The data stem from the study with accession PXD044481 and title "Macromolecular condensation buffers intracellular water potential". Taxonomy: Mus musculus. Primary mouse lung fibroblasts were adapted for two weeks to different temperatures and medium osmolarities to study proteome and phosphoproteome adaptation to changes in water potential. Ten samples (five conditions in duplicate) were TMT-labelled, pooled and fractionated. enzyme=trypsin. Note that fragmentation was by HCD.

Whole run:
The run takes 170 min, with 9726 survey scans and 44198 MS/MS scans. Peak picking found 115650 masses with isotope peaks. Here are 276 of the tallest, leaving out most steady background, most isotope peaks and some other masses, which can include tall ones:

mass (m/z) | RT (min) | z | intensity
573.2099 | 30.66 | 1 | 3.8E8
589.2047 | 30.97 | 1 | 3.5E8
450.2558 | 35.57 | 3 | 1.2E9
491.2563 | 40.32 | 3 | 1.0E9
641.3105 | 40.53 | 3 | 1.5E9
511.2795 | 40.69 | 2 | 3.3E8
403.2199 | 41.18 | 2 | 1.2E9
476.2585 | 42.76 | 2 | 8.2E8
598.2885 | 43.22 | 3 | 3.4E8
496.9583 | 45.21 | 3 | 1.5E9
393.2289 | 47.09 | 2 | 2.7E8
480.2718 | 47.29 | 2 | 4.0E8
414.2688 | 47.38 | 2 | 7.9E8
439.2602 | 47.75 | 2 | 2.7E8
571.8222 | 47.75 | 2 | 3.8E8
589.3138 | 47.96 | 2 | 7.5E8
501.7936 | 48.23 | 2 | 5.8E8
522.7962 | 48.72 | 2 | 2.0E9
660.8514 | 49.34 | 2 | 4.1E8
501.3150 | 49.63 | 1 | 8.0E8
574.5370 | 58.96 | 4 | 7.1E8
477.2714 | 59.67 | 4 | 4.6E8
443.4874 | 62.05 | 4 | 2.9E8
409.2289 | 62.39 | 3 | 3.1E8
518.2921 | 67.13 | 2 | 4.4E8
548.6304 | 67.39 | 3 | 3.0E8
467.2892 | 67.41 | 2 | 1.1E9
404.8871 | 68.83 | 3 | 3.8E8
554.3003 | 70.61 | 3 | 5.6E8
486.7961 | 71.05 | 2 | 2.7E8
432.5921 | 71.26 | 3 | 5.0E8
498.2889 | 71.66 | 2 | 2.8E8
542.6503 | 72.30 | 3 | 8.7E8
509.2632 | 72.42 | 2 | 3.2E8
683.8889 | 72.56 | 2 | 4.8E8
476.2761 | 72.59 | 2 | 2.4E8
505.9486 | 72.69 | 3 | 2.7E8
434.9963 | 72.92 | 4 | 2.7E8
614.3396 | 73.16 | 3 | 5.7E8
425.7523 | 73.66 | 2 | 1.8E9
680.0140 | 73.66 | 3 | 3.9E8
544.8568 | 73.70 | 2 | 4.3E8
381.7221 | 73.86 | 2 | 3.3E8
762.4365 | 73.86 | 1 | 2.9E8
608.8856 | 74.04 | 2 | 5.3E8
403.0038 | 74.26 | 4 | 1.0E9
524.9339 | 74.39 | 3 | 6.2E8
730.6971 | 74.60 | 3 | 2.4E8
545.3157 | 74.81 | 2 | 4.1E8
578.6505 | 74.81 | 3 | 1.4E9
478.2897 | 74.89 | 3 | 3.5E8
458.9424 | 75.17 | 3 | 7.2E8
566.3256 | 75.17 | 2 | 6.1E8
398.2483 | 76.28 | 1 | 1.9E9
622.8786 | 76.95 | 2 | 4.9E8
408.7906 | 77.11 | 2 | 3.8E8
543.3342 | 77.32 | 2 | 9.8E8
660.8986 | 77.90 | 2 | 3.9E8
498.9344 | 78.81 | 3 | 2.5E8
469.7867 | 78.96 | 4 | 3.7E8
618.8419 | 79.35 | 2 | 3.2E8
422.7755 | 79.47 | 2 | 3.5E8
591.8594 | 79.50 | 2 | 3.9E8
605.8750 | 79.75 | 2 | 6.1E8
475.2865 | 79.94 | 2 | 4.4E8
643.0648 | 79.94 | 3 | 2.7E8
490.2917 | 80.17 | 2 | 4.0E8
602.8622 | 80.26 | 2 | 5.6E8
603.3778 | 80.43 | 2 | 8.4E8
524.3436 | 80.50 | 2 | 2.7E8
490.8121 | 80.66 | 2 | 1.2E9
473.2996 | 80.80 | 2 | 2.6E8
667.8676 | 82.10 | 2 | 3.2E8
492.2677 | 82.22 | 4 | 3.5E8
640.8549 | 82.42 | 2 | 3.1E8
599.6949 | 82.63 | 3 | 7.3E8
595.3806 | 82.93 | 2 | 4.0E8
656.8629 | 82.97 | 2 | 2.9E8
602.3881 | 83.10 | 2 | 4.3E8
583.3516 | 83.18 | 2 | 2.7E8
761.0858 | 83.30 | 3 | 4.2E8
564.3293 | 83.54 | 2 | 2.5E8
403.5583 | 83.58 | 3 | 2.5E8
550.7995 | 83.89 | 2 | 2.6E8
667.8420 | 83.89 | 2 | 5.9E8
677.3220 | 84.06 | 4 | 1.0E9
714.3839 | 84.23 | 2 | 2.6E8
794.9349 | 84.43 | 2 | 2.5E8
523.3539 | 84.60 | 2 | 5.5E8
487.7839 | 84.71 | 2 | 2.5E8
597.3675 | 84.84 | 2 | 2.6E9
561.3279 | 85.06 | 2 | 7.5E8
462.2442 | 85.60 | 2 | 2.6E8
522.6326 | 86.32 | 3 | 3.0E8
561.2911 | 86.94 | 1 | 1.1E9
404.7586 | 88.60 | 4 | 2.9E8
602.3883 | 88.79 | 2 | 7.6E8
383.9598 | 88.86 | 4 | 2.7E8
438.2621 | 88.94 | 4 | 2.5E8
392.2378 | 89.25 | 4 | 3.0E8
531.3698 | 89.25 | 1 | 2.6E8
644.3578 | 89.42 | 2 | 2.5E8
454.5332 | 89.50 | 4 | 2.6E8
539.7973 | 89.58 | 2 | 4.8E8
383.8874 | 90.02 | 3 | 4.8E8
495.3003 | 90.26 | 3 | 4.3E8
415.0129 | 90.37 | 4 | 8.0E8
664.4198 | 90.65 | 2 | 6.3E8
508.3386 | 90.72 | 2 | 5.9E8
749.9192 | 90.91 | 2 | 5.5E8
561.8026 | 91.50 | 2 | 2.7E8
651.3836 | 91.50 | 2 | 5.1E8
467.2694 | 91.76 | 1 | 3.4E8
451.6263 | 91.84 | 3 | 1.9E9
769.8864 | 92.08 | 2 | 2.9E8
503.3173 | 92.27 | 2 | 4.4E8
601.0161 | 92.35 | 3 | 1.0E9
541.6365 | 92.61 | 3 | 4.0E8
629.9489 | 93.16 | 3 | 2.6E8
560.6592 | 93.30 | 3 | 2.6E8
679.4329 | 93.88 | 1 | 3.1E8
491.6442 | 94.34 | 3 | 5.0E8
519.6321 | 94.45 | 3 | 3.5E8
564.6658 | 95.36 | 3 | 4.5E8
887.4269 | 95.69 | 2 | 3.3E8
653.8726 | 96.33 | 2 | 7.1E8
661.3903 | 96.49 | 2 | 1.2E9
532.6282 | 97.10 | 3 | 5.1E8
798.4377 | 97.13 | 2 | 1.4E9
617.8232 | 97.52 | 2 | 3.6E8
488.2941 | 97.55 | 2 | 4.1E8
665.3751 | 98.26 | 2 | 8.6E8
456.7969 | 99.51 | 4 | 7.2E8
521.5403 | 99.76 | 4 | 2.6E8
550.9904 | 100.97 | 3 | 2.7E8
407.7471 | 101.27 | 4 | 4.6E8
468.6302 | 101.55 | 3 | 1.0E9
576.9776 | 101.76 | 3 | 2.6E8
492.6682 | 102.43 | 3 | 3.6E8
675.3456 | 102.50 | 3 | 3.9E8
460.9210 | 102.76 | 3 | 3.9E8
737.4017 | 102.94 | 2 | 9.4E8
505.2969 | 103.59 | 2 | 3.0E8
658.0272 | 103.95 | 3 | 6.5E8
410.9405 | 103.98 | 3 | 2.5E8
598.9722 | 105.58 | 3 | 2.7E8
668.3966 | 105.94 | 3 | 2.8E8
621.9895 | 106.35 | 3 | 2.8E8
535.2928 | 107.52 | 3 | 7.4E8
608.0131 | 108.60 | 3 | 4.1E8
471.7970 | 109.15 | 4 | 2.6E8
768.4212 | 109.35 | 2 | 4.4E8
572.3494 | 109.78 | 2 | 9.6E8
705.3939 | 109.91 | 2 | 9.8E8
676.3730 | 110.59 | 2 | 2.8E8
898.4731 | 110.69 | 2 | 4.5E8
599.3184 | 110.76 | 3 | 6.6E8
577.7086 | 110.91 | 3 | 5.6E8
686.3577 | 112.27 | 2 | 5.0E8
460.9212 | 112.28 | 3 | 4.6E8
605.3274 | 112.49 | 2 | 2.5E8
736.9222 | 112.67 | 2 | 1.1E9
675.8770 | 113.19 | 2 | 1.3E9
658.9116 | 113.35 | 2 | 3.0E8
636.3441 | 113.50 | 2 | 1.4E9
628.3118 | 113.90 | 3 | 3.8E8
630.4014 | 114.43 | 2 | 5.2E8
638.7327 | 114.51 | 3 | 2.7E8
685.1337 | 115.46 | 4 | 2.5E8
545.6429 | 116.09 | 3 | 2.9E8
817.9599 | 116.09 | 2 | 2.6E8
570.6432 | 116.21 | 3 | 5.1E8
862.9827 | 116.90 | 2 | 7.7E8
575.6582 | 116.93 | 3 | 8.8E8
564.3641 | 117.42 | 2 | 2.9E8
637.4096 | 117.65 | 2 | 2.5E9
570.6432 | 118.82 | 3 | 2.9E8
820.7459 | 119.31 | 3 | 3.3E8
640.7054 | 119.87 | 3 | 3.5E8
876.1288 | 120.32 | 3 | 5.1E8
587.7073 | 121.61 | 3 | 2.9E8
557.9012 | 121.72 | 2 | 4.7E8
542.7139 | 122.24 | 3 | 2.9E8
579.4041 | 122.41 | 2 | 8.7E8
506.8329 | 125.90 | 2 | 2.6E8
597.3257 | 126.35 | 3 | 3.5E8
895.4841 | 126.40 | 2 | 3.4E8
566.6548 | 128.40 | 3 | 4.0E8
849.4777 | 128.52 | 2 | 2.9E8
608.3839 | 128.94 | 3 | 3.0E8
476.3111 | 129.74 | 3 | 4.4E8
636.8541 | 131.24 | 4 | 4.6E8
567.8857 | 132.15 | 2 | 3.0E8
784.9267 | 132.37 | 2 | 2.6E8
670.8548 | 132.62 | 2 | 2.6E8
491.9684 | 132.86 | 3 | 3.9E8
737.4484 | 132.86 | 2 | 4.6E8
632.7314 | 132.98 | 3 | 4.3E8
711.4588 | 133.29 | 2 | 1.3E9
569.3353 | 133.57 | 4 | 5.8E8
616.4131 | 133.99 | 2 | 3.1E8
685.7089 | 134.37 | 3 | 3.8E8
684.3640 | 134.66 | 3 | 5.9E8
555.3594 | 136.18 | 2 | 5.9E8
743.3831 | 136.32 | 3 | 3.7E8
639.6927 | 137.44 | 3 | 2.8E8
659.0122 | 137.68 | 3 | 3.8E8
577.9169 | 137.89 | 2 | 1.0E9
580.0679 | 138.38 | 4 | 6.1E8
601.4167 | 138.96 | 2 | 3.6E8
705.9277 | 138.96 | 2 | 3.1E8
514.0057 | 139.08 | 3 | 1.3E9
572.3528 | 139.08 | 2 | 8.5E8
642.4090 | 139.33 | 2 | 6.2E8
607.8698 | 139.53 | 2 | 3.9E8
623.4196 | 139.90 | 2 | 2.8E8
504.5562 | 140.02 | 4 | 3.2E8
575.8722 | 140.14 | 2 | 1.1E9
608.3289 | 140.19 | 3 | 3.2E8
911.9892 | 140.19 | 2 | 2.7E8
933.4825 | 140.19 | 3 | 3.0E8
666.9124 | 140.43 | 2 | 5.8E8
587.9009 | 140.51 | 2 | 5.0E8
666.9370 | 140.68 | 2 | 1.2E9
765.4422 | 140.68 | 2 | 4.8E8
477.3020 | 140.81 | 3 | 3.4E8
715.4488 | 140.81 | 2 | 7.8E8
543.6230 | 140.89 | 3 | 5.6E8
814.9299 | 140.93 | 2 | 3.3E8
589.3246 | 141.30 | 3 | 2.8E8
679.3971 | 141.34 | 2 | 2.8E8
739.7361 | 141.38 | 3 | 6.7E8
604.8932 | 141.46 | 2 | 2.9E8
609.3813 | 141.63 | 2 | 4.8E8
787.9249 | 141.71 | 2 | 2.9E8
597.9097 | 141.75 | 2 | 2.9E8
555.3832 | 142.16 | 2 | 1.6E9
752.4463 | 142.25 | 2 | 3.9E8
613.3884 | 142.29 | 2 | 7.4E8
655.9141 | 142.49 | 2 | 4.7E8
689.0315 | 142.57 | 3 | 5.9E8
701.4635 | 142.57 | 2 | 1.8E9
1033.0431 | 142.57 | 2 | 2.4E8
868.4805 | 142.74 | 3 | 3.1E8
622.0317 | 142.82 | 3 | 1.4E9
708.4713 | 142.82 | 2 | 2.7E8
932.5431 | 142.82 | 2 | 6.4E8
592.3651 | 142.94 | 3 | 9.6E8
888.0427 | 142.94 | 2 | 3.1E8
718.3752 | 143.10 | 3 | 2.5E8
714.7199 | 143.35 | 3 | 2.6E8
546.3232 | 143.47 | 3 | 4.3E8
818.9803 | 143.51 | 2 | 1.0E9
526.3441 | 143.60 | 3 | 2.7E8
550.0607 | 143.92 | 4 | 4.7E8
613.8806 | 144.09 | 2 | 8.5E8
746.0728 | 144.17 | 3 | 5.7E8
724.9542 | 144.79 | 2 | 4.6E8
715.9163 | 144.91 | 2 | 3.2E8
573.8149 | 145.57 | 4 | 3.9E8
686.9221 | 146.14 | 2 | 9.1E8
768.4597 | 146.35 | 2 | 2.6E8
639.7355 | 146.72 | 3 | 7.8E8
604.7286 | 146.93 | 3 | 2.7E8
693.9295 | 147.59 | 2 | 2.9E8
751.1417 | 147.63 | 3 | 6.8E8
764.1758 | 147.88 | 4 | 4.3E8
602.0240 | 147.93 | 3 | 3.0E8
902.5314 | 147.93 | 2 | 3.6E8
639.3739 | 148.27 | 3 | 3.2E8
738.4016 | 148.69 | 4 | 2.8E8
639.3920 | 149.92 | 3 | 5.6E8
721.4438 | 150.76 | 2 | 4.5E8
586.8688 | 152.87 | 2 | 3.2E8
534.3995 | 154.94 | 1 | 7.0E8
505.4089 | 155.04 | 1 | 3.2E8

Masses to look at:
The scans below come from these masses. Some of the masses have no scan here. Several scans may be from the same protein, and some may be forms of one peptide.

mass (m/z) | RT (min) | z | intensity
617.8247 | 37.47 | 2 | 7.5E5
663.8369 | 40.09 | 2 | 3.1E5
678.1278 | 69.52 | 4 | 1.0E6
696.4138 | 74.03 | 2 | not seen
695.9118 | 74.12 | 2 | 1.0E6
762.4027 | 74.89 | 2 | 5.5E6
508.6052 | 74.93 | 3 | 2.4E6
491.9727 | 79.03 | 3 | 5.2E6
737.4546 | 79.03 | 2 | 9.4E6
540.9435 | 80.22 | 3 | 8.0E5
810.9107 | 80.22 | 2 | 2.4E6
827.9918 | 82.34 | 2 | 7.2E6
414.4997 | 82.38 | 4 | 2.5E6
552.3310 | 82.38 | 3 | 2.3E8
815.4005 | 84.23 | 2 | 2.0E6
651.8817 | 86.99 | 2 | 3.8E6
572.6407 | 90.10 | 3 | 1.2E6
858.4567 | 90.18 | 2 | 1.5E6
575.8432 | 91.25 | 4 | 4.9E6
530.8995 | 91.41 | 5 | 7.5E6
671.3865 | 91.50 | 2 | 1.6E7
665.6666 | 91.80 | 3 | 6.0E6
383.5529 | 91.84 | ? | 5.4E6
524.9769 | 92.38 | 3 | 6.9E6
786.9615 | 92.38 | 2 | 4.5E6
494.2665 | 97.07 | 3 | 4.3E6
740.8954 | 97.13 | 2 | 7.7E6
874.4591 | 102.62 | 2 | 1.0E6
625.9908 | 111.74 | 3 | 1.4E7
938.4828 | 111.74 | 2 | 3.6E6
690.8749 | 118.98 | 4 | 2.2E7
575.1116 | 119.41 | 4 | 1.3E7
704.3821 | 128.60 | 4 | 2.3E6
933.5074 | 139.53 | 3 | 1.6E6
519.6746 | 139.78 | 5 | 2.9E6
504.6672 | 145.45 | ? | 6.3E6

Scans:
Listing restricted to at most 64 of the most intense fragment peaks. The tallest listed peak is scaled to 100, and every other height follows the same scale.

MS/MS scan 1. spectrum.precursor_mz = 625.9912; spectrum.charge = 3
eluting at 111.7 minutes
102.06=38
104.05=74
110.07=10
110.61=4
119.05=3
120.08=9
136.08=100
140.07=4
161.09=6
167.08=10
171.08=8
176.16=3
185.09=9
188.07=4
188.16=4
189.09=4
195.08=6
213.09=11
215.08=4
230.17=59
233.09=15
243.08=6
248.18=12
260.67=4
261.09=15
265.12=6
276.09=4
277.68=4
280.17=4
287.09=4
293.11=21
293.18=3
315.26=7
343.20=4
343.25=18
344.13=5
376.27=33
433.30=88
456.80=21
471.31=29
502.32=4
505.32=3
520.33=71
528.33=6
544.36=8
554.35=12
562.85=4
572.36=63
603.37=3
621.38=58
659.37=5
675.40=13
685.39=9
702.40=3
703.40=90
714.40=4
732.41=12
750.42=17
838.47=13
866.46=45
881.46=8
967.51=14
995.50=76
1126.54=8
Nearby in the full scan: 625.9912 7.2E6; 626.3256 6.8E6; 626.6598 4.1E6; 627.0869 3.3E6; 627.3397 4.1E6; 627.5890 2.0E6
Fragment annotation: 136.08 imm(Y) | 703.40 b4 | 433.30 y2 | 995.50 b6 | 104.05 imm(M) | 520.33 y3 | 572.36 b3 | 230.17 cleaved tag | 621.38 y4 | 866.46 b5 | 102.06 imm(E) | 376.27 y1 | 471.31 b2 | 293.11 internal YE | 343.25 b1 | 750.42 y5 | 261.09 internal EM | 233.09 internal TM | 967.51 a6 | 838.47 a5 | 675.40 a4 | 554.35 b3-H2O | 732.41 y5-H2O | 685.39 b4-H2O | 1126.54 b7 | 881.46 y6 | 171.08 internal TS-H2O | 544.36 a3 | 315.26 a1 | 265.12 internal YE-CO | 243.08 internal EM-H2O | 161.09 internal TS-CO | 260.67 y3++ | 189.09 internal TS | 215.08 internal TM-H2O | 502.32 y3-H2O | 603.37 y4-H2O
Top candidate: (tmt)-LQTMYEMETSGK(tmt) (confident, 99%)
Source protein: Mitochondrial ornithine transporter 1 (Slc25a15, Q9WVD5)

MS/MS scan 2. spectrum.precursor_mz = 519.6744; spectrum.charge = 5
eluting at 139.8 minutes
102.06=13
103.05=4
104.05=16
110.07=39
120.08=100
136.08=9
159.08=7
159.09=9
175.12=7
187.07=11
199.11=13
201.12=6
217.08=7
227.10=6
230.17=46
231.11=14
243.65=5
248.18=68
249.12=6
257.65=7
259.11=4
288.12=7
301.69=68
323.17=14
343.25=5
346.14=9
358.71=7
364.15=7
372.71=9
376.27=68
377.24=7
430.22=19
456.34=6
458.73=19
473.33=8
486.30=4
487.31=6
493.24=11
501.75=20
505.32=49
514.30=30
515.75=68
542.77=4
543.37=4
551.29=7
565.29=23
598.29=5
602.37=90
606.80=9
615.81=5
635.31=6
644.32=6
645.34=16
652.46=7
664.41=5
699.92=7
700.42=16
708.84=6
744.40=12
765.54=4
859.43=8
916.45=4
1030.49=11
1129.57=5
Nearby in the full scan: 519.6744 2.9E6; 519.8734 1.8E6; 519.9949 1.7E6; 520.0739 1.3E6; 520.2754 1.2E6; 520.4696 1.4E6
Fragment annotation: 120.08 imm(F) | 602.37 y3 | 301.69 y3++ | 376.27 y1 | 515.75 b7++ | 505.32 y2 | 230.17 cleaved tag | 110.07 imm(H) | 514.30 b2 | 565.29 b8++ | 430.22 b5++ | 458.73 b6++ | 104.05 imm(M) | 645.34 b3 | 323.17 b3++ | 231.11 internal FT-H2O | 199.11 internal PE-CO | 102.06 imm(E) | 744.40 b4 | 1030.49 b7 | 187.07 internal GE | 606.80 b9-H2O++ | 346.14 internal MVD | 372.71 b4++ | 859.43 b5 | 159.08 internal TG | 377.24 b1 | 257.65 b2++ | 288.12 internal TGE | 217.08 internal TD | 364.15 internal FTD | 644.32 b10++ | 227.10 internal PE | 635.31 b10-H2O++ | 201.12 internal VT | 487.31 y2-H2O | 249.12 internal FT | 708.84 b11++ | 615.81 b9++ | 1129.57 b8 | 916.45 b6 | 486.30 a2
Top candidate: (tmt)-FHMVDGNVTGEFTDLVPEK(tmt) with an M+1 precursor (confident, 99%)
Source protein: Activator of 90 kDa heat shock protein ATPase homolog 1 (Ahsa1, Q8BK64)

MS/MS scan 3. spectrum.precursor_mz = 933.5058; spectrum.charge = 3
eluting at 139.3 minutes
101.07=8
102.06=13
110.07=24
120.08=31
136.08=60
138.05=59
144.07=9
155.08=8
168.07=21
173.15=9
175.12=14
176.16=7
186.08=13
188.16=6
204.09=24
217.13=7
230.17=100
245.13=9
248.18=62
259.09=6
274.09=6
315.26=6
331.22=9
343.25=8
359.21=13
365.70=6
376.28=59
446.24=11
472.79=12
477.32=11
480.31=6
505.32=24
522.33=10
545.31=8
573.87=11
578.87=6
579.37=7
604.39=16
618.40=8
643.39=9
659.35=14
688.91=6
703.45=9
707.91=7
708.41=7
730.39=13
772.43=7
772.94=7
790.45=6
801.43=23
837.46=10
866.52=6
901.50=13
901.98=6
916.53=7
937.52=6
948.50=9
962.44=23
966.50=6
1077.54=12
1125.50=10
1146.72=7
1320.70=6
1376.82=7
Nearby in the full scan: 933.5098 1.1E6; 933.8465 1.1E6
Fragment annotation: 230.17 cleaved tag | 376.28 y1 | 120.08 imm(F) | 505.32 y2 | 801.43 b6 | 659.35 b4 | 359.21 b1 | 730.39 b5 | 102.06 imm(E) | 1077.54 b8 | 446.24 b2 | 573.87 y6++ | 948.50 b7 | 331.22 a1 | 545.31 b3 | 618.40 y3 | 1146.72 y6 | 1376.82 y8 | 688.91 y8++
Top candidate: (tmt)-ESVNAAFEMTLTEGNK(tmt)LEK(tmt) (fairly confident, 90%)
Source protein: Enoyl-CoA hydratase, mitochondrial (Echs1, Q8BH95)

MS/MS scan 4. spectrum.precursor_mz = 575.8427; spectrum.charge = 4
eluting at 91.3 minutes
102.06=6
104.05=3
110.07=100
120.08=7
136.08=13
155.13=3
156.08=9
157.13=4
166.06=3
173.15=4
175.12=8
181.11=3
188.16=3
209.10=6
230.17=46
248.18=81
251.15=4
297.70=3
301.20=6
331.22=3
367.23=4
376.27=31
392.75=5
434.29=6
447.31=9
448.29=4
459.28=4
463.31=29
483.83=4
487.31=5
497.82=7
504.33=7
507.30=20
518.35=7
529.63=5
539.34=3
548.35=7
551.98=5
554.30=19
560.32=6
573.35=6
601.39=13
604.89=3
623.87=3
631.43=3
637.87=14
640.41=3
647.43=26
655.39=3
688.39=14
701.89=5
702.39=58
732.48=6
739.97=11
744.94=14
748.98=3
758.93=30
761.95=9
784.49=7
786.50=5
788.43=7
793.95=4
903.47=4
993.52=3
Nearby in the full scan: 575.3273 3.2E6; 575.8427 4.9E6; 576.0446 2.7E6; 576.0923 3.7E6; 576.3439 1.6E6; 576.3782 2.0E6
Fragment annotation: 110.07 imm(H) | 702.39 b8++ | 230.17 cleaved tag | 376.27 y1 | 758.93 b9++ | 463.31 y2 | 647.43 y4 | 637.87 b7++ | 784.49 y5 | 788.43 b5 | 209.10 internal HA | 573.35 b6++ | 102.06 imm(E) | 560.32 b3 | 392.75 y5++ | 551.98 b10+++ | 487.31 internal K(tmt)E | 459.28 b2 | 251.15 internal LH | 181.11 internal HA-CO | 655.39 b4-H2O | 331.22 b1
Top candidate: (tmt)-TQTLDK(tmt)EELHALSK(tmt) (confident, 99%)
Source protein: Polyamine deacetylase HDAC10 (Hdac10, Q6P3E7)

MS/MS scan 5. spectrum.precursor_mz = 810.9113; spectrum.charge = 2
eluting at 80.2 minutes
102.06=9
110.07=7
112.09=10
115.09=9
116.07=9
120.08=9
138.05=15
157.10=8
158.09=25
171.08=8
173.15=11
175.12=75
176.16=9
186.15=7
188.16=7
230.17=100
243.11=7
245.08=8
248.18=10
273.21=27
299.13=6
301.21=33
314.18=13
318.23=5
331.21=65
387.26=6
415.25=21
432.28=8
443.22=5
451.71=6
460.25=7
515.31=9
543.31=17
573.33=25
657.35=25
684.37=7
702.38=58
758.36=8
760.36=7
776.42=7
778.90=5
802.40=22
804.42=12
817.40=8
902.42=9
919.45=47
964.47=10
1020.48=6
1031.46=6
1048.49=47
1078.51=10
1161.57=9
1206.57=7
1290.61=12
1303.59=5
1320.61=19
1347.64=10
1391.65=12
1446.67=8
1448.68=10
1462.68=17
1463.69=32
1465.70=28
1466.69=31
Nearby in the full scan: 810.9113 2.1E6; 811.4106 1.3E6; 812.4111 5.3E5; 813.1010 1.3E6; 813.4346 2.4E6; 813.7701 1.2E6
Fragment annotation: 230.17 cleaved tag | 175.12 y1 | 331.21 y3 | 702.38 y6 | 1048.49 b7 | 919.45 b6 | 301.21 b1 | 273.21 a1 | 573.33 y5 | 657.35 b4 | 158.09 y1-NH3 | 802.40 parent-NH3++ | 415.25 b2 | 1320.61 y11 | 543.31 b3 | 314.18 y3-NH3 | 1290.61 b9 | 804.42 b5 | 1078.51 y9 | 964.47 y8 | 1347.64 b10 | 112.09 imm(R-NH3) | 515.31 a3 | 1161.57 b8 | 102.06 imm(E) | 120.08 imm(F) | 902.42 b6-NH3 | 245.08 internal DE | 817.40 y7 | 157.10 internal GV | 776.42 a5 | 684.37 y6-H2O | 243.11 internal NQ | 1206.57 y10 | 460.25 y4 | 387.26 a2 | 1031.46 b7-NH3 | 1303.59 y11-NH3 | 443.22 y4-NH3
Top candidate: (tmt)-ANQNFDEIEGVR (confident, 99%)
Source protein: Kinase D-interacting substrate of 220 kDa (Kidins220, E9Q9B7)

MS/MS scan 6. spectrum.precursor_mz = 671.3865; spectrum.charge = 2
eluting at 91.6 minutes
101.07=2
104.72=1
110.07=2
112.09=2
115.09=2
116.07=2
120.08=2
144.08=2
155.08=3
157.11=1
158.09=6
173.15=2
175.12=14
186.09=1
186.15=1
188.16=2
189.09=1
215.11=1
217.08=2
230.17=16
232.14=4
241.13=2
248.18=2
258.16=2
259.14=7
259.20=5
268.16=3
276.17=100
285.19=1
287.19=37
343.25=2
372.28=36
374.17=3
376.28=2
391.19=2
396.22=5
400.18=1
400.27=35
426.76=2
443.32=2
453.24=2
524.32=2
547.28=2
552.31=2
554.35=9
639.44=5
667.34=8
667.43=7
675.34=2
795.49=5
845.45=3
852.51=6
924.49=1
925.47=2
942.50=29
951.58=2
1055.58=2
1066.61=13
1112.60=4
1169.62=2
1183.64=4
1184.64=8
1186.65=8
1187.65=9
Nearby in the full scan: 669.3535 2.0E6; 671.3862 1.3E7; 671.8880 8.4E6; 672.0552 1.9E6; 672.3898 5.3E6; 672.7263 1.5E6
Fragment annotation: 276.17 y2 | 287.19 b1 | 372.28 a2 | 400.27 b2 | 942.50 y9 | 230.17 cleaved tag | 175.12 y1 | 1066.61 b9 | 554.35 b4 | 667.43 b5 | 259.14 y2-NH3 | 852.51 b7 | 158.09 y1-NH3 | 639.44 a5 | 396.22 internal PGLQ | 259.20 a1 | 795.49 b6 | 845.45 y8 | 155.08 internal PG | 374.17 y3-NH3 | 268.16 internal IPG | 547.28 y5 | 925.47 y9-NH3 | 552.31 internal PGLQGV | 101.07 imm(Q) | 112.09 imm(R-NH3) | 951.58 b8 | 217.08 internal DT | 258.16 y2-H2O | 453.24 internal PGLQG | 1055.58 y10 | 675.34 y6 | 391.19 y3 | 400.18 internal QGVD | 189.09 internal DT-CO | 157.11 y1-H2O | 186.09 internal QG | 924.49 y9-H2O
Top candidate: (tmt)-GIPGLQGVDTR (confident, 99%)
Source protein: Multifunctional protein CAD (Cad, B2RQC6)

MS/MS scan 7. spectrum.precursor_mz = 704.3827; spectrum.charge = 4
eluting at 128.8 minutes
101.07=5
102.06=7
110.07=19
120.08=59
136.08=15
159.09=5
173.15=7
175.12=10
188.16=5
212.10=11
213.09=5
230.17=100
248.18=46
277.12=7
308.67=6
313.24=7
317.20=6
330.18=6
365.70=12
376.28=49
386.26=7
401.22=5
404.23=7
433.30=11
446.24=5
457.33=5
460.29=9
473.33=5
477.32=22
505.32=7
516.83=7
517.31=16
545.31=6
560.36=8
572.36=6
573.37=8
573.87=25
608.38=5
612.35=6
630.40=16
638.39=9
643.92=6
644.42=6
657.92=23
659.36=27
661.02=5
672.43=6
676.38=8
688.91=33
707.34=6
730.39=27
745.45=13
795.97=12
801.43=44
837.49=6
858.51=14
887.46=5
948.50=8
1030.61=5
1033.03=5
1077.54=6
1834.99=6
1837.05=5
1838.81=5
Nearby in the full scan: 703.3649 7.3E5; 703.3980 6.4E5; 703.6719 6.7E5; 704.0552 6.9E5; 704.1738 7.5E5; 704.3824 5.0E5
Relative to scan 3, the neutral mass is about 16.01 Da heavier. Recurring here: that scan's b5, b6, b7, b8, y1, y2, y6++ and y8++.
Fragment annotation: 230.17 cleaved tag | 120.08 imm(F) | 376.28 y1 | 801.43 b6 | 688.91 y8++ | 730.39 b5 | 659.36 b4 | 573.87 y6++ | 517.31 a3 | 745.45 y9++ | 795.97 y10++ | 638.39 y7++ | 948.50 b7 | 102.06 imm(E) | 505.32 y2 | 1077.54 b8 | 545.31 b3 | 446.24 b2
Top candidate: (tmt)-ESVNAAFEM(ox)TLTEGNK(tmt)LEK(tmt) (confident, 98%)
Source protein: Enoyl-CoA hydratase, mitochondrial (Echs1, Q8BH95)

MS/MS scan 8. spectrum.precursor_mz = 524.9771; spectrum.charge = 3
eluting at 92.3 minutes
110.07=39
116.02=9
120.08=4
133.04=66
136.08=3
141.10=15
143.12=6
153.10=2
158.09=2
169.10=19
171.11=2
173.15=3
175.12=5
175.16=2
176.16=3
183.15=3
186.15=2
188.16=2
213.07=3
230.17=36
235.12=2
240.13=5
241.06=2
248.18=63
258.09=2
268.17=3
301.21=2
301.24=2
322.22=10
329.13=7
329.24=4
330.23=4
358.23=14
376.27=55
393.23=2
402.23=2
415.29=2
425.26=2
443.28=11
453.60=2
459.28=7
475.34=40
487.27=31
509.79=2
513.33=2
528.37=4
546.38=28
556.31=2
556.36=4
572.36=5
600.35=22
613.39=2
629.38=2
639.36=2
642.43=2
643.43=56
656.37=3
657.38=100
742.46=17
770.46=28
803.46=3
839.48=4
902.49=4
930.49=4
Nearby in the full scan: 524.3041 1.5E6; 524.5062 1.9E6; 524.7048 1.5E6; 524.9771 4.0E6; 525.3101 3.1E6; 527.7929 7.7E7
Fragment annotation: 657.38 b4 | 133.04 imm(C(cam)) | 643.43 y4 | 376.27 y1 | 475.34 y2 | 230.17 cleaved tag | 487.27 b2 | 546.38 y3 | 770.46 b5 | 600.35 b3 | 169.10 internal PA | 742.46 a5 | 141.10 internal PA-CO | 358.23 b1 | 322.22 y4++ | 329.13 internal C(cam)PA | 459.28 a2 | 143.12 internal LG-CO | 572.36 a3 | 930.49 b6 | 528.37 y3-H2O | 330.23 a1 | 902.49 a6 | 803.46 y5 | 268.17 internal PAV | 629.38 a4 | 258.09 internal C(cam)P | 171.11 internal LG | 402.23 y5++ | 639.36 b4-H2O
Top candidate: (tmt)-QELGIC(cam)PAVK(tmt) (confident, 99%)
Source protein: Multifunctional protein CAD (Cad, B2RQC6)

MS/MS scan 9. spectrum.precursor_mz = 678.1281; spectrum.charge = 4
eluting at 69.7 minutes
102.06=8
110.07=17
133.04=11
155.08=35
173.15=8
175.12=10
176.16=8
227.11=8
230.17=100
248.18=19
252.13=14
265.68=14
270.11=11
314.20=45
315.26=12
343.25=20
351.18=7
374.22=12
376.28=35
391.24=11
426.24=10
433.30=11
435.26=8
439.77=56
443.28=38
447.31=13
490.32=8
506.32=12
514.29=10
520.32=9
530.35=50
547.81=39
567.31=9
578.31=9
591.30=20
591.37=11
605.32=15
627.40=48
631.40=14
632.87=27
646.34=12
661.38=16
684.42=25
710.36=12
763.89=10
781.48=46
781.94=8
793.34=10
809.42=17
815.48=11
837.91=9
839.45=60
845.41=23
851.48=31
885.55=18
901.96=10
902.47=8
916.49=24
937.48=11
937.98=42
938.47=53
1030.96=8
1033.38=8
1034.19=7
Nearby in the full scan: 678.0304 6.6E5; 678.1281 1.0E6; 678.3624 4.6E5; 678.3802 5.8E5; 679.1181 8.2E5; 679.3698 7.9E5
Fragment annotation: 230.17 cleaved tag | 839.45 b14++ | 439.77 y7++ | 530.35 y3 | 627.40 y4 | 781.48 y6 | 314.20 y4++ | 443.28 b5++ | 376.28 y1 | 155.08 internal PG | 632.87 b9++ | 684.42 y5 | 916.49 b16++ | 885.55 b5 | 661.38 b10++ | 265.68 y3++ | 252.13 internal PGP | 646.34 y12++ | 374.22 b2 | 433.30 y2 | 270.11 internal GDP | 391.24 y6++ | 520.32 b7++ | 781.94 b13++
Top candidate: (tmt)-GSPGK(tmt)PGPQGPSGDPGPPGPPGK(tmt) (confident, 99%)
Source protein: Collectin-12 (Colec12, Q8K4Q8)

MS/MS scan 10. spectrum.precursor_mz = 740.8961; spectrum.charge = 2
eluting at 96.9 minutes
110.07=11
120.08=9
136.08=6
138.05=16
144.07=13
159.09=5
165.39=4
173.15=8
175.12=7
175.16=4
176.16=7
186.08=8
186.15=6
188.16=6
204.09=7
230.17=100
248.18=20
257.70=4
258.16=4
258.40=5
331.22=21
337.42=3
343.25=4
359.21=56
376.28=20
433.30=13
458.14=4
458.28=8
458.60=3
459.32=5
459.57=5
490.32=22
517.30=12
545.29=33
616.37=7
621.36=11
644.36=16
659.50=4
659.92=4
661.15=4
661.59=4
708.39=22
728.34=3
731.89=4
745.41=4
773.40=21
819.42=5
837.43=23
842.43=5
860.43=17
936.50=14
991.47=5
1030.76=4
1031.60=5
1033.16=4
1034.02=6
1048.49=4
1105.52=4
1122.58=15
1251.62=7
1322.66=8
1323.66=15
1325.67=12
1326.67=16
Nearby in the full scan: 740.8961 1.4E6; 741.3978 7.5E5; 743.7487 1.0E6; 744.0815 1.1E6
Fragment annotation: 230.17 cleaved tag | 359.21 b1 | 545.29 b2 | 837.43 y6 | 708.39 y5 | 490.32 y3 | 331.22 a1 | 773.40 b4 | 376.28 y1 | 860.43 b5 | 644.36 b3 | 1122.58 y8 | 936.50 y7 | 433.30 y2 | 517.30 a2 | 621.36 y4 | 616.37 a3 | 819.42 y6-H2O | 842.43 b5-H2O | 159.09 imm(W) | 991.47 b6 | 731.89 parent-H2O++ | 745.41 a4 | 1105.52 b8 | 1048.49 b7
Top candidate: (tmt)-EWVESMGGK(tmt) (confident, 99%)
Source protein: Hsc70-interacting protein (St13, Q99L47)

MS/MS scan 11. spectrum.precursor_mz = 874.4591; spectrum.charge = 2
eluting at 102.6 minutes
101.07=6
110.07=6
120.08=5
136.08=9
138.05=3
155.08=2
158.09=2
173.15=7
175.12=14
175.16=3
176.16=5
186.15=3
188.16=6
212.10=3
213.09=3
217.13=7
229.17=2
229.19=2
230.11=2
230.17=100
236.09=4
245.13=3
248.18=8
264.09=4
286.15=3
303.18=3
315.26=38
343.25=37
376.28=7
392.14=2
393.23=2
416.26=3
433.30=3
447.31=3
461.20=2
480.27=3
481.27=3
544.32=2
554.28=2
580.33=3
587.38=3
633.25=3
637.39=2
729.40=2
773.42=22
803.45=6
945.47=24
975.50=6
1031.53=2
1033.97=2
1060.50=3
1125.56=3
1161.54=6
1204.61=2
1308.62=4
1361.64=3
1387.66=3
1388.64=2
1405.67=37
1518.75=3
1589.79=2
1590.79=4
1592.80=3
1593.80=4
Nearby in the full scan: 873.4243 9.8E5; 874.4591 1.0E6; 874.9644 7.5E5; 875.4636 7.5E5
Fragment annotation: 230.17 cleaved tag | 315.26 a1 | 1405.67 y12 | 343.25 b1 | 945.47 y8 | 773.42 y6 | 175.12 y1 | 217.13 internal PF-CO | 975.50 b7 | 803.45 b5 | 1161.54 y10 | 101.07 imm(Q) | 120.08 imm(F) | 1308.62 y11 | 633.25 internal PFTDGD | 245.13 internal PF | 1060.50 y9 | 212.10 internal TQ-H2O | 286.15 y2-NH3 | 587.38 b3 | 303.18 y2 | 1387.66 y12-H2O | 416.26 y3 | 230.11 internal TQ | 1388.64 y12-NH3 | 1204.61 b9 | 461.20 internal PFTD | 158.09 y1-NH3 | 544.32 y4
Top candidate: (tmt)-LPFTDGDTQQLQR (confident, 99%)
Source protein: Rap1 GTPase-activating protein 2 (Rap1gap2, Q5SVL6)

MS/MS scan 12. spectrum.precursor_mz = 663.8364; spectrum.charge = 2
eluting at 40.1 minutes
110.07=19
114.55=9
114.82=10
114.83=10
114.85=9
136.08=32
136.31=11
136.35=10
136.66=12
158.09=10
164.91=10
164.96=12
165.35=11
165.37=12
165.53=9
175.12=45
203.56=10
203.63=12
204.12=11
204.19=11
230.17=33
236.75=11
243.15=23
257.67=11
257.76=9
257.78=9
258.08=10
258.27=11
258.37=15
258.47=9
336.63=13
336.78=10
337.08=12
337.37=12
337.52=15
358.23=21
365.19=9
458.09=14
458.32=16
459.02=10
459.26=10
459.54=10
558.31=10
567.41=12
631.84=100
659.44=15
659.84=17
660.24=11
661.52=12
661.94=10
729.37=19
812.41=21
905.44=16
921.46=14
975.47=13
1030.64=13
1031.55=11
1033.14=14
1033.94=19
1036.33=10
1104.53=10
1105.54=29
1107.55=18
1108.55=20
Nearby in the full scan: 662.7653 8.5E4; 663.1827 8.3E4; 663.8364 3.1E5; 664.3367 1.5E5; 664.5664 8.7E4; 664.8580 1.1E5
Fragment annotation: 631.84 parent-CH4SO++ | 175.12 y1 | 230.17 cleaved tag | 136.08 imm(Y) | 358.23 b1 | 812.41 b6-CH4SO | 729.37 b5 | 905.44 y8-CH4SO | 975.47 b7-CH4SO | 158.09 y1-NH3 | 558.31 b3
Top candidate: (tmt)-QAENGM(ox)YIR (fairly confident, 90%)
Source protein: Multifunctional protein CAD (Cad, B2RQC6)

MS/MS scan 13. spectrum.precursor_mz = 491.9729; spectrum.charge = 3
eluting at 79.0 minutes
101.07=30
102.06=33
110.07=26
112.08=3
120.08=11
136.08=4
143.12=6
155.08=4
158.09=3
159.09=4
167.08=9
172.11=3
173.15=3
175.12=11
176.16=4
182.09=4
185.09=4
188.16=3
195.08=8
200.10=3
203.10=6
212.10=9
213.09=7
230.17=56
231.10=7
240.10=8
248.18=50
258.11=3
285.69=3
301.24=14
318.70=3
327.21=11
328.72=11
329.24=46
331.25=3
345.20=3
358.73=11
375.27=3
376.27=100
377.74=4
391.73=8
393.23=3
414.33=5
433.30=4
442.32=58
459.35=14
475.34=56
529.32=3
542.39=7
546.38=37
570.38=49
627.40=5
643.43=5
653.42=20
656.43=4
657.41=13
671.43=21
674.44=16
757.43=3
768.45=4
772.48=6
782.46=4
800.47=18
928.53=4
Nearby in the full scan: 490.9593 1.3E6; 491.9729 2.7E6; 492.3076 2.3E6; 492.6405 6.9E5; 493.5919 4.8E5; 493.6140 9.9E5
Fragment annotation: 376.27 y1 | 442.32 b2 | 230.17 cleaved tag | 475.34 y2 | 570.38 b3 | 329.24 b1 | 546.38 y3 | 102.06 imm(E) | 101.07 imm(Q) | 671.43 b4 | 653.42 b4-H2O | 800.47 b5 | 674.44 y4 | 301.24 a1 | 657.41 y4-NH3 | 240.10 internal EQ-H2O | 231.10 internal TE | 542.39 a3 | 213.09 internal TE-H2O | 772.48 a5 | 203.10 internal TE-CO | 643.43 a4 | 414.33 a2 | 782.46 b5-H2O | 928.53 b6 | 656.43 y4-H2O | 200.10 internal QA | 172.11 internal QA-CO | 258.11 internal EQ
Top candidate: (tmt)-VLQTEQAVK(tmt) (confident, 99%)
Source protein: Mth938 domain-containing protein (Aamdc, Q8R0P4)

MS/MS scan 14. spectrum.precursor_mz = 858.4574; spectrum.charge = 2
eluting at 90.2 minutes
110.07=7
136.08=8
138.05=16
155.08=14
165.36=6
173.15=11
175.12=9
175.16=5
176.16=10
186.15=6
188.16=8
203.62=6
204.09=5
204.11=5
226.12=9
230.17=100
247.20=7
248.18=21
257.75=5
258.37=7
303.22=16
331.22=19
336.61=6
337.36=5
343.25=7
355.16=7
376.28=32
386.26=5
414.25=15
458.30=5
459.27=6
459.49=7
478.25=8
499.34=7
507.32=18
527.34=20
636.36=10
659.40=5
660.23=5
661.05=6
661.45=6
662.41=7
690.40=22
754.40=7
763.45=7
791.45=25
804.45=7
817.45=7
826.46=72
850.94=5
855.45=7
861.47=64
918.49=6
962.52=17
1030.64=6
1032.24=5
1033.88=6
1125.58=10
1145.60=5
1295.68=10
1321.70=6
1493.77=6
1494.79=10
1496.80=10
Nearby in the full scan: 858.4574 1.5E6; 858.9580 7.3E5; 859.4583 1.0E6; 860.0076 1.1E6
Fragment annotation: 230.17 cleaved tag | 826.46 parent-CH4SO++ | 861.47 y5 | 376.28 y1 | 791.45 b5-CH4SO | 690.40 b4-CH4SO | 527.34 b3-CH4SO | 331.22 b1 | 507.32 y2 | 962.52 y6 | 303.22 a1 | 414.25 b2-CH4SO | 1125.58 y7 | 636.36 y3 | 478.25 b2 | 136.08 imm(Y) | 855.45 b5 | 355.16 internal PQE | 754.40 b4 | 1321.70 y9-CH4SO | 1145.60 b8-CH4SO
Top candidate: (tmt)-TM(ox)LYTPQEMK(tmt) (confident, 99%)
Source protein: RuvB-like 1 (Ruvbl1, P60122)

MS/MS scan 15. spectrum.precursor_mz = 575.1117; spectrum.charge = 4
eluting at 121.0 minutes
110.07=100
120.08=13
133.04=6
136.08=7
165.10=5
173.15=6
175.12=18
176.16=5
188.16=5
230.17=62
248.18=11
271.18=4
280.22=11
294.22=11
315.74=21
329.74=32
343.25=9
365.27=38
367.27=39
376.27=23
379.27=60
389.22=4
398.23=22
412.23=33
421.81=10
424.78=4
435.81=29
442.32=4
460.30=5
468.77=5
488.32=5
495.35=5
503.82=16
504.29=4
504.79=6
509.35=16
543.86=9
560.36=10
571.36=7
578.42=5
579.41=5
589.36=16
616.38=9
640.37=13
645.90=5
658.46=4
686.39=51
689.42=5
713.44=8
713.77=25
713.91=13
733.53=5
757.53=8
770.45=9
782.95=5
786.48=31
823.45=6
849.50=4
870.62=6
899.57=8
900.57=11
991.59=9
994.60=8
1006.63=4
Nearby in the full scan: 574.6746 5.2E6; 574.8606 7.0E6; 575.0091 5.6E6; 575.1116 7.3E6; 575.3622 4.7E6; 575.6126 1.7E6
Fragment annotation: 230.17 cleaved tag | 379.27 b3++ | 367.27 y2++ | 329.74 b2++ | 435.81 b4++ | 376.27 y1 | 503.82 y5++ | 589.36 b6++ | 509.35 b5++ | 713.91 y8++ | 640.37 y7++ | 120.08 imm(F) | 294.22 b1++ | 560.36 y6++ | 770.45 y9++ | 757.53 b3 | 133.04 imm(C(cam)) | 870.62 b4 | 645.90 b7++ | 460.30 y4++ | 733.53 y2 | 689.42 b8++ | 658.46 b2 | 1006.63 y5 | 424.78 y3++
Top candidate: (tmt)-K(tmt)AVIFC(cam)LSADK(tmt)K(tmt) with an M+1 precursor (fairly confident, 90%)
Source protein: Destrin (Dstn, Q9R0P5)

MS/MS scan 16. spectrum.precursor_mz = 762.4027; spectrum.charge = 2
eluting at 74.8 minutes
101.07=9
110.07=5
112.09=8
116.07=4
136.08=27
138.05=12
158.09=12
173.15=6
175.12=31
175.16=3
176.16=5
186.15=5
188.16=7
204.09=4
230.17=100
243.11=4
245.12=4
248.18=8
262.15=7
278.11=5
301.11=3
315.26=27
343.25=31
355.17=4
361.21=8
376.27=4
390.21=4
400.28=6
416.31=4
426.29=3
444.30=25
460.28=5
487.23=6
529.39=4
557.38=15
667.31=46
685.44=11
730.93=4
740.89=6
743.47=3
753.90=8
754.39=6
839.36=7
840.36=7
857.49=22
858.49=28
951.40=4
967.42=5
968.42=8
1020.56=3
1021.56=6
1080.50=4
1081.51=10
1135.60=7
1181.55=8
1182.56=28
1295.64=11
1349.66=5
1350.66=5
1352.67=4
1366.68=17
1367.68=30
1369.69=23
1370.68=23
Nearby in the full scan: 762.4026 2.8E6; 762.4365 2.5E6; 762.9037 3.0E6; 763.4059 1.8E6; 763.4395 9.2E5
Fragment annotation: 230.17 cleaved tag | 667.31 y5 | 175.12 y1 | 343.25 b1 | 136.08 imm(Y) | 315.26 a1 | 444.30 b2 | 857.49 b6 | 557.38 b3 | 158.09 y1-NH3 | 685.44 b4 | 101.07 imm(Q) | 112.09 imm(R-NH3) | 1181.55 y10 | 839.36 y7 | 840.36 y7 13C | 262.15 y2 | 487.23 y4-NH3 | 967.42 y8 | 278.11 internal YN | 245.12 y2-NH3 | 416.31 a2 | 243.11 internal NQ | 390.21 y3 | 529.39 a3 | 1080.50 y9 | 1020.56 b7 | 301.11 internal QGD | 426.29 b2-H2O
Top candidate: (tmt)-LTLQGDYNQSR (confident, 99%)
Source protein: Mitotic spindle assembly checkpoint protein MAD1 (Mad1l1, Q9WTX8)

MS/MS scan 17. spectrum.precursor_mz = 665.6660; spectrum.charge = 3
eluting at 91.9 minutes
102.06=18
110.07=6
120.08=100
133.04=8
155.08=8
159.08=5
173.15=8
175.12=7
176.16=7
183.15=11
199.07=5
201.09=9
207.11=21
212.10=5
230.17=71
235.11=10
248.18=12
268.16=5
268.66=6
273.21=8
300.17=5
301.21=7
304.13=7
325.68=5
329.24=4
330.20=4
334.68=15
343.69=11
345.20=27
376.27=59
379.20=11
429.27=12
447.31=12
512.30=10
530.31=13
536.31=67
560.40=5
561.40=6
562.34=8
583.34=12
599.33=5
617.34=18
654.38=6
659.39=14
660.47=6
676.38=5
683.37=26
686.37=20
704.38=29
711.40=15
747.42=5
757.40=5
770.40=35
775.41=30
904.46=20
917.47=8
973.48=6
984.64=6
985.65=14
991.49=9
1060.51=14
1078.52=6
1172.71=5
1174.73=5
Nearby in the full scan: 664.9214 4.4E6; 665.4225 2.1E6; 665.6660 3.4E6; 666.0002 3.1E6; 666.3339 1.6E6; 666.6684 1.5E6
Fragment annotation: 120.08 imm(F) | 230.17 cleaved tag | 536.31 y2 | 376.27 y1 | 770.40 y4 | 775.41 b6 | 704.38 b5 | 683.37 y3 | 207.11 internal SF-CO | 904.46 b7 | 686.37 b5-H2O | 617.34 b4 | 102.06 imm(E) | 1060.51 b9-H2O | 530.31 b3 | 429.27 b2 | 512.30 b3-H2O | 235.11 internal SF | 991.49 b8 | 201.09 internal AE | 917.47 y5 | 133.04 imm(C(cam)) | 273.21 a1 | 301.21 b1 | 1078.52 b9 | 973.48 b8-H2O | 268.66 y2++ | 757.40 b6-H2O | 747.42 a6 | 159.08 internal SA | 676.38 a5 | 599.33 b4-H2O
Top candidate: (tmt)-AQTSSAESSFSFC(cam)K(tmt) (confident, 99%)
Source protein: Mitotic spindle assembly checkpoint protein MAD1 (Mad1l1, Q9WTX8)

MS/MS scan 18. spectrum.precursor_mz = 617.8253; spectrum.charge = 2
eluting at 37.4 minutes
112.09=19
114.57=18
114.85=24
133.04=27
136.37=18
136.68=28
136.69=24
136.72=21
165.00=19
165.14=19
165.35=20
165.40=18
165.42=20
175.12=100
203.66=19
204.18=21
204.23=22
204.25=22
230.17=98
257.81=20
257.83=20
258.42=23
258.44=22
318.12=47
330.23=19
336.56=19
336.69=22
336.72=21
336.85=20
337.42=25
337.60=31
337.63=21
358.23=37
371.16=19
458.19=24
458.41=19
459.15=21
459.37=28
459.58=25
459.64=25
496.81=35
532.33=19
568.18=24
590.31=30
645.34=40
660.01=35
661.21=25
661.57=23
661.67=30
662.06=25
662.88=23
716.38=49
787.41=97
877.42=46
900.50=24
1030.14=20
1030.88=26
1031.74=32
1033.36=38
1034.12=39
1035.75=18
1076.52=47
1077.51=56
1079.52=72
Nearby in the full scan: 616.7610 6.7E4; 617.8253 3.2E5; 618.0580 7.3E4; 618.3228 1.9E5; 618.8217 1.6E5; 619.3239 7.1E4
Fragment annotation: 175.12 y1 | 230.17 cleaved tag | 787.41 b6 | 716.38 b5 | 318.12 y2-NH3 | 877.42 y8 | 645.34 b4 | 358.23 b1 | 590.31 y5 | 133.04 imm(C(cam)) | 900.50 b7 | 330.23 a1 | 112.09 imm(R-NH3)
Top candidate: (tmt)-QGTEAAIC(cam)R (confident, 98%)
Source protein: Phosphatidylinositol-3,5-bisphosphate 3-phosphatase MTMR6 (Mtmr6, Q8VE11)

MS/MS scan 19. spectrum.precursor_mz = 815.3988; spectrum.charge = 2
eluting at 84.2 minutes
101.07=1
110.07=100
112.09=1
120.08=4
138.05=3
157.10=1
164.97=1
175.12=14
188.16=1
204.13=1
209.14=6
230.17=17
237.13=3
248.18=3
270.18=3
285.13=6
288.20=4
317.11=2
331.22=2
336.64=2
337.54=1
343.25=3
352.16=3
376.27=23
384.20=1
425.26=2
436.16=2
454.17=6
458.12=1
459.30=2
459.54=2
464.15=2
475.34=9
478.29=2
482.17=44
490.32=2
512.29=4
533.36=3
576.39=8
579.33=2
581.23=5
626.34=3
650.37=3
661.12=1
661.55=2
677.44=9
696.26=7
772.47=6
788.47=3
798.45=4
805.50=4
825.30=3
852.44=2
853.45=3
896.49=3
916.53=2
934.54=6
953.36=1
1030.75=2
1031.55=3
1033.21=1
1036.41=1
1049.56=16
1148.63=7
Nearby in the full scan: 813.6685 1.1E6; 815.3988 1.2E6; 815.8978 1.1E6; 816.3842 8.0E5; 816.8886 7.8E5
Fragment annotation: nothing assigned
Top candidate: no confident match

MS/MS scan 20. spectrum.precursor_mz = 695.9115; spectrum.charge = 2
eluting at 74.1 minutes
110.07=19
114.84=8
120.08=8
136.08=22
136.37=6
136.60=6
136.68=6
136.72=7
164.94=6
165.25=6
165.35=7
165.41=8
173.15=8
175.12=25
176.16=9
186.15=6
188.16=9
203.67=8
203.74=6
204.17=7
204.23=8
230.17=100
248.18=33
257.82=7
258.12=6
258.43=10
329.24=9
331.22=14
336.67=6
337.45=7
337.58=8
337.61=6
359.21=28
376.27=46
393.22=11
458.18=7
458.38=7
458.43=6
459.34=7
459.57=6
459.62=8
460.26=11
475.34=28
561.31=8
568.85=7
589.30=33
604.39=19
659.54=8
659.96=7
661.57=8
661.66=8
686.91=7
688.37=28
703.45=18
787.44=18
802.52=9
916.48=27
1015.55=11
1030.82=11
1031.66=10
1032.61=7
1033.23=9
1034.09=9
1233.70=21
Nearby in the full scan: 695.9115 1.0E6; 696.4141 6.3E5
Fragment annotation: 230.17 cleaved tag | 376.27 y1 | 589.30 b3 | 475.34 y2 | 688.37 b4 | 359.21 b1 | 916.48 b6 | 604.39 y3 | 703.45 y4 | 787.44 b5 | 331.22 a1 | 1015.55 b7 | 460.26 b2 | 802.52 y5 | 561.31 a3 | 1032.61 y7 | 686.91 parent-H2O++
Top candidate: (tmt)-ETEVVEVK(tmt) (confident, 99%)
Source protein: Zinc fingers and homeoboxes protein 2 (Zhx2, Q8C0C0)

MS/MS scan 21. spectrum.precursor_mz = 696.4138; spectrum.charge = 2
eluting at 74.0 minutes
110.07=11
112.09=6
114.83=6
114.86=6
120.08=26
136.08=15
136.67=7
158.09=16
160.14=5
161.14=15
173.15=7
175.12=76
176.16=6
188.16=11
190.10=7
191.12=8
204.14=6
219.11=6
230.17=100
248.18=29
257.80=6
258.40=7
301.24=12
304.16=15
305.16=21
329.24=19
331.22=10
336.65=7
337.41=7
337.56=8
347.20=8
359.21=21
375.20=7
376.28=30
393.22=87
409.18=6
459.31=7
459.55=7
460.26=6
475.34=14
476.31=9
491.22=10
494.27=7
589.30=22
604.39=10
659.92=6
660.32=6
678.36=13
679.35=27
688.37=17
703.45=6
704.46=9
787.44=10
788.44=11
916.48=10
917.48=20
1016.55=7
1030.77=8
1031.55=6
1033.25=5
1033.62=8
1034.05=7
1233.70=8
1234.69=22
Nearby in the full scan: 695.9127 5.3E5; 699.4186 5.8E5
Fragment annotation: 230.17 cleaved tag | 376.28 y1 | 589.30 b3 | 359.21 b1 | 917.48 b6 13C | 688.37 b4 | 475.34 y2 | 788.44 b5 13C | 604.39 y3 | 331.22 a1 | 787.44 b5 | 916.48 b6 | 704.46 y4 13C | 460.26 b2 | 703.45 y4
Top candidate: (tmt)-ETEVVEVK(tmt) with an M+1 precursor (confident, 99%)
Source protein: Zinc fingers and homeoboxes protein 2 (Zhx2, Q8C0C0)

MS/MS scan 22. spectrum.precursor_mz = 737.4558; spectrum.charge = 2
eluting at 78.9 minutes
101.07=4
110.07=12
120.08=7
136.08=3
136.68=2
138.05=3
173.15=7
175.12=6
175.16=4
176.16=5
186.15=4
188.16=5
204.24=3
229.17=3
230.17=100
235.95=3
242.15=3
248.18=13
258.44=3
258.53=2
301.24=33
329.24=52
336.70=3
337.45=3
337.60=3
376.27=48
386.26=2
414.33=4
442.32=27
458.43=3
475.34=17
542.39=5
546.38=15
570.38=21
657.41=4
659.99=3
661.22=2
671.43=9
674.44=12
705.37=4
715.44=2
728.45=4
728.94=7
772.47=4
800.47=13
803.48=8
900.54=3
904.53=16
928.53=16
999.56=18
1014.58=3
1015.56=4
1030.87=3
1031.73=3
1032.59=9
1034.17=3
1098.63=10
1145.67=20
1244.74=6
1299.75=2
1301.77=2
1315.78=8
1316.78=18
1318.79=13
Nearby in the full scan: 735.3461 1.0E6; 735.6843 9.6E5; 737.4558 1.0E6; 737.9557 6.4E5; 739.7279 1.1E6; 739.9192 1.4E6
Same neutral mass as scan 13, at another charge and at about the same time. Recurring here: that scan's b3, b4, b5, b6, y1, y2, y3 and y4.
Fragment annotation: 230.17 cleaved tag | 329.24 b1 | 376.27 y1 | 301.24 a1 | 442.32 b2 | 570.38 b3 | 1145.67 y8 | 999.56 b7 | 475.34 y2 | 928.53 b6 | 904.53 y6 | 546.38 y3 | 800.47 b5 | 674.44 y4 | 1098.63 b8 | 1032.59 y7 | 671.43 b4 | 803.48 y5 | 728.94 parent-NH3++ | 542.39 a3 | 101.07 imm(Q) | 657.41 y4-NH3 | 414.33 a2 | 1015.56 y7-NH3 | 728.45 parent-H2O++ | 772.47 a5 | 900.54 a6 | 242.15 internal LQ | 1014.58 y7-H2O
Top candidate: (tmt)-VLQTEQAVK(tmt) (confident, 99%)
Source protein: Mth938 domain-containing protein (Aamdc, Q8R0P4)

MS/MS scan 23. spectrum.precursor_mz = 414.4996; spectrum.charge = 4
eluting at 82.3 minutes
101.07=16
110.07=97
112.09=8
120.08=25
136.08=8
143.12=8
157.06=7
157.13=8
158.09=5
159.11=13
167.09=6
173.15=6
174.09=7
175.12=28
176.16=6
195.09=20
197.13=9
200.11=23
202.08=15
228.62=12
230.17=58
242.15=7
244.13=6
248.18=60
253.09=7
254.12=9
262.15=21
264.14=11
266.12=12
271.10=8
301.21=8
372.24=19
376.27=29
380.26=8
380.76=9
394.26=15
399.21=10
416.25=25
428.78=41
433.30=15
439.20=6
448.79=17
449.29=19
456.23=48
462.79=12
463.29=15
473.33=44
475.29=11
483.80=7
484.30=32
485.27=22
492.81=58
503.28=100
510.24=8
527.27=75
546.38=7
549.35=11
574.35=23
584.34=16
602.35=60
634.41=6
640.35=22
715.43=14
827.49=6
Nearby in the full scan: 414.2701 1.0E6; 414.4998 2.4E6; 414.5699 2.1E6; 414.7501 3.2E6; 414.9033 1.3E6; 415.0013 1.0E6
Fragment annotation: 492.81 y6++ | 230.17 cleaved tag | 473.33 y2 | 428.78 y5++ | 484.30 y6-NH3++ | 376.27 y1 | 372.24 y4++ | 101.07 imm(Q) | 202.08 b2 | 549.35 y7++ | 271.10 b3-H2O | 112.09 imm(R-NH3) | 174.09 a2 | 634.41 y9++ | 244.13 internal SVG
Top candidate: NSSVGLIQLNRPK(tmt) (confident, 99%)
Source protein: Enoyl-CoA hydratase, mitochondrial (Echs1, Q8BH95)

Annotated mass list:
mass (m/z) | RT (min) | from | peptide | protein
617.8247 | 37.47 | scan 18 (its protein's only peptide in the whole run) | (tmt)-QGTEAAIC(cam)R | Mtmr6 (rests on one peptide)
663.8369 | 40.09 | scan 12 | (tmt)-QAENGM(ox)YIR | Cad
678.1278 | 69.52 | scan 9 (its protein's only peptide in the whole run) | (tmt)-GSPGK(tmt)PGPQGPSGDPGPPGPPGK(tmt) | Colec12 (rests on one peptide)
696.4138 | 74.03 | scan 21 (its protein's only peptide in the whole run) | (tmt)-ETEVVEVK(tmt) with an M+1 precursor | Zhx2 (rests on one peptide)
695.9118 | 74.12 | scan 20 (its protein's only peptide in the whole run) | (tmt)-ETEVVEVK(tmt) | Zhx2 (rests on one peptide)
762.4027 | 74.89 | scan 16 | (tmt)-LTLQGDYNQSR | Mad1l1
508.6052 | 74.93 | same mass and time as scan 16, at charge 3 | (tmt)-LTLQGDYNQSR | Mad1l1
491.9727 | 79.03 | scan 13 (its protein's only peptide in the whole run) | (tmt)-VLQTEQAVK(tmt) | Aamdc (rests on one peptide)
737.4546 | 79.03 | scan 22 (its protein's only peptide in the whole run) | (tmt)-VLQTEQAVK(tmt) | Aamdc (rests on one peptide)
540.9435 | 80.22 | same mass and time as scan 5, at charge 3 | (tmt)-ANQNFDEIEGVR | Kidins220
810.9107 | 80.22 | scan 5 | (tmt)-ANQNFDEIEGVR | Kidins220
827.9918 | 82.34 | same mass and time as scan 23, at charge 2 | NSSVGLIQLNRPK(tmt) | Echs1
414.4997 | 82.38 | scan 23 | NSSVGLIQLNRPK(tmt) | Echs1
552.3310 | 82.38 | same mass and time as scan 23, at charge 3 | NSSVGLIQLNRPK(tmt) | Echs1
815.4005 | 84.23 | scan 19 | not assigned | -
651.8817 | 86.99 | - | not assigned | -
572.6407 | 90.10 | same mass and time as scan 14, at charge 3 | (tmt)-TM(ox)LYTPQEMK(tmt) | Ruvbl1
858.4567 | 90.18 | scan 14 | (tmt)-TM(ox)LYTPQEMK(tmt) | Ruvbl1
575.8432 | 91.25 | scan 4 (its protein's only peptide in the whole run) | (tmt)-TQTLDK(tmt)EELHALSK(tmt) | Hdac10 (rests on one peptide)
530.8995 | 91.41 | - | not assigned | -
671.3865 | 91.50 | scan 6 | (tmt)-GIPGLQGVDTR | Cad
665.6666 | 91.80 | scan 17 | (tmt)-AQTSSAESSFSFC(cam)K(tmt) | Mad1l1
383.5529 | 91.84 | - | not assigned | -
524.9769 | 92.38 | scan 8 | (tmt)-QELGIC(cam)PAVK(tmt) | Cad
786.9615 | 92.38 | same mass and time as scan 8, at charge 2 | (tmt)-QELGIC(cam)PAVK(tmt) | Cad
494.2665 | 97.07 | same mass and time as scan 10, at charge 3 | (tmt)-EWVESMGGK(tmt) | St13
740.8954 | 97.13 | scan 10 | (tmt)-EWVESMGGK(tmt) | St13
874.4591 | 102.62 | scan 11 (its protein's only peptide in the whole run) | (tmt)-LPFTDGDTQQLQR | Rap1gap2 (rests on one peptide)
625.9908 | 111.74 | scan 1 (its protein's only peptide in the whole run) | (tmt)-LQTMYEMETSGK(tmt) | Slc25a15 (rests on one peptide)
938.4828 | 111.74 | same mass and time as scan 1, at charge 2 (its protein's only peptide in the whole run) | (tmt)-LQTMYEMETSGK(tmt) | Slc25a15 (rests on one peptide)
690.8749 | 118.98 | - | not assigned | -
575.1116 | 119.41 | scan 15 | (tmt)-K(tmt)AVIFC(cam)LSADK(tmt)K(tmt) with an M+1 precursor | Dstn
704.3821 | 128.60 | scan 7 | (tmt)-ESVNAAFEM(ox)TLTEGNK(tmt)LEK(tmt) | Echs1
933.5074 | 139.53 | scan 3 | (tmt)-ESVNAAFEMTLTEGNK(tmt)LEK(tmt) | Echs1
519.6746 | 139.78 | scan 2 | (tmt)-FHMVDGNVTGEFTDLVPEK(tmt) with an M+1 precursor | Ahsa1
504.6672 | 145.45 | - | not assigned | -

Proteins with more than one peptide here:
- Scans 3, 7 and 23: 2 peptides of Enoyl-CoA hydratase, mitochondrial (Echs1, Q8BH95). These scans cover residues 44-56 and 242-260 of its 290 residues.
- Scans 6, 8 and 12: 3 peptides of Multifunctional protein CAD (Cad, B2RQC6). These scans cover residues 112-122, 892-901 and 2206-2214 of its 2225 residues.
- Scans 16 and 17: 2 peptides of Mitotic spindle assembly checkpoint protein MAD1 (Mad1l1, Q9WTX8). These scans cover residues 482-495 and 529-539 of its 717 residues.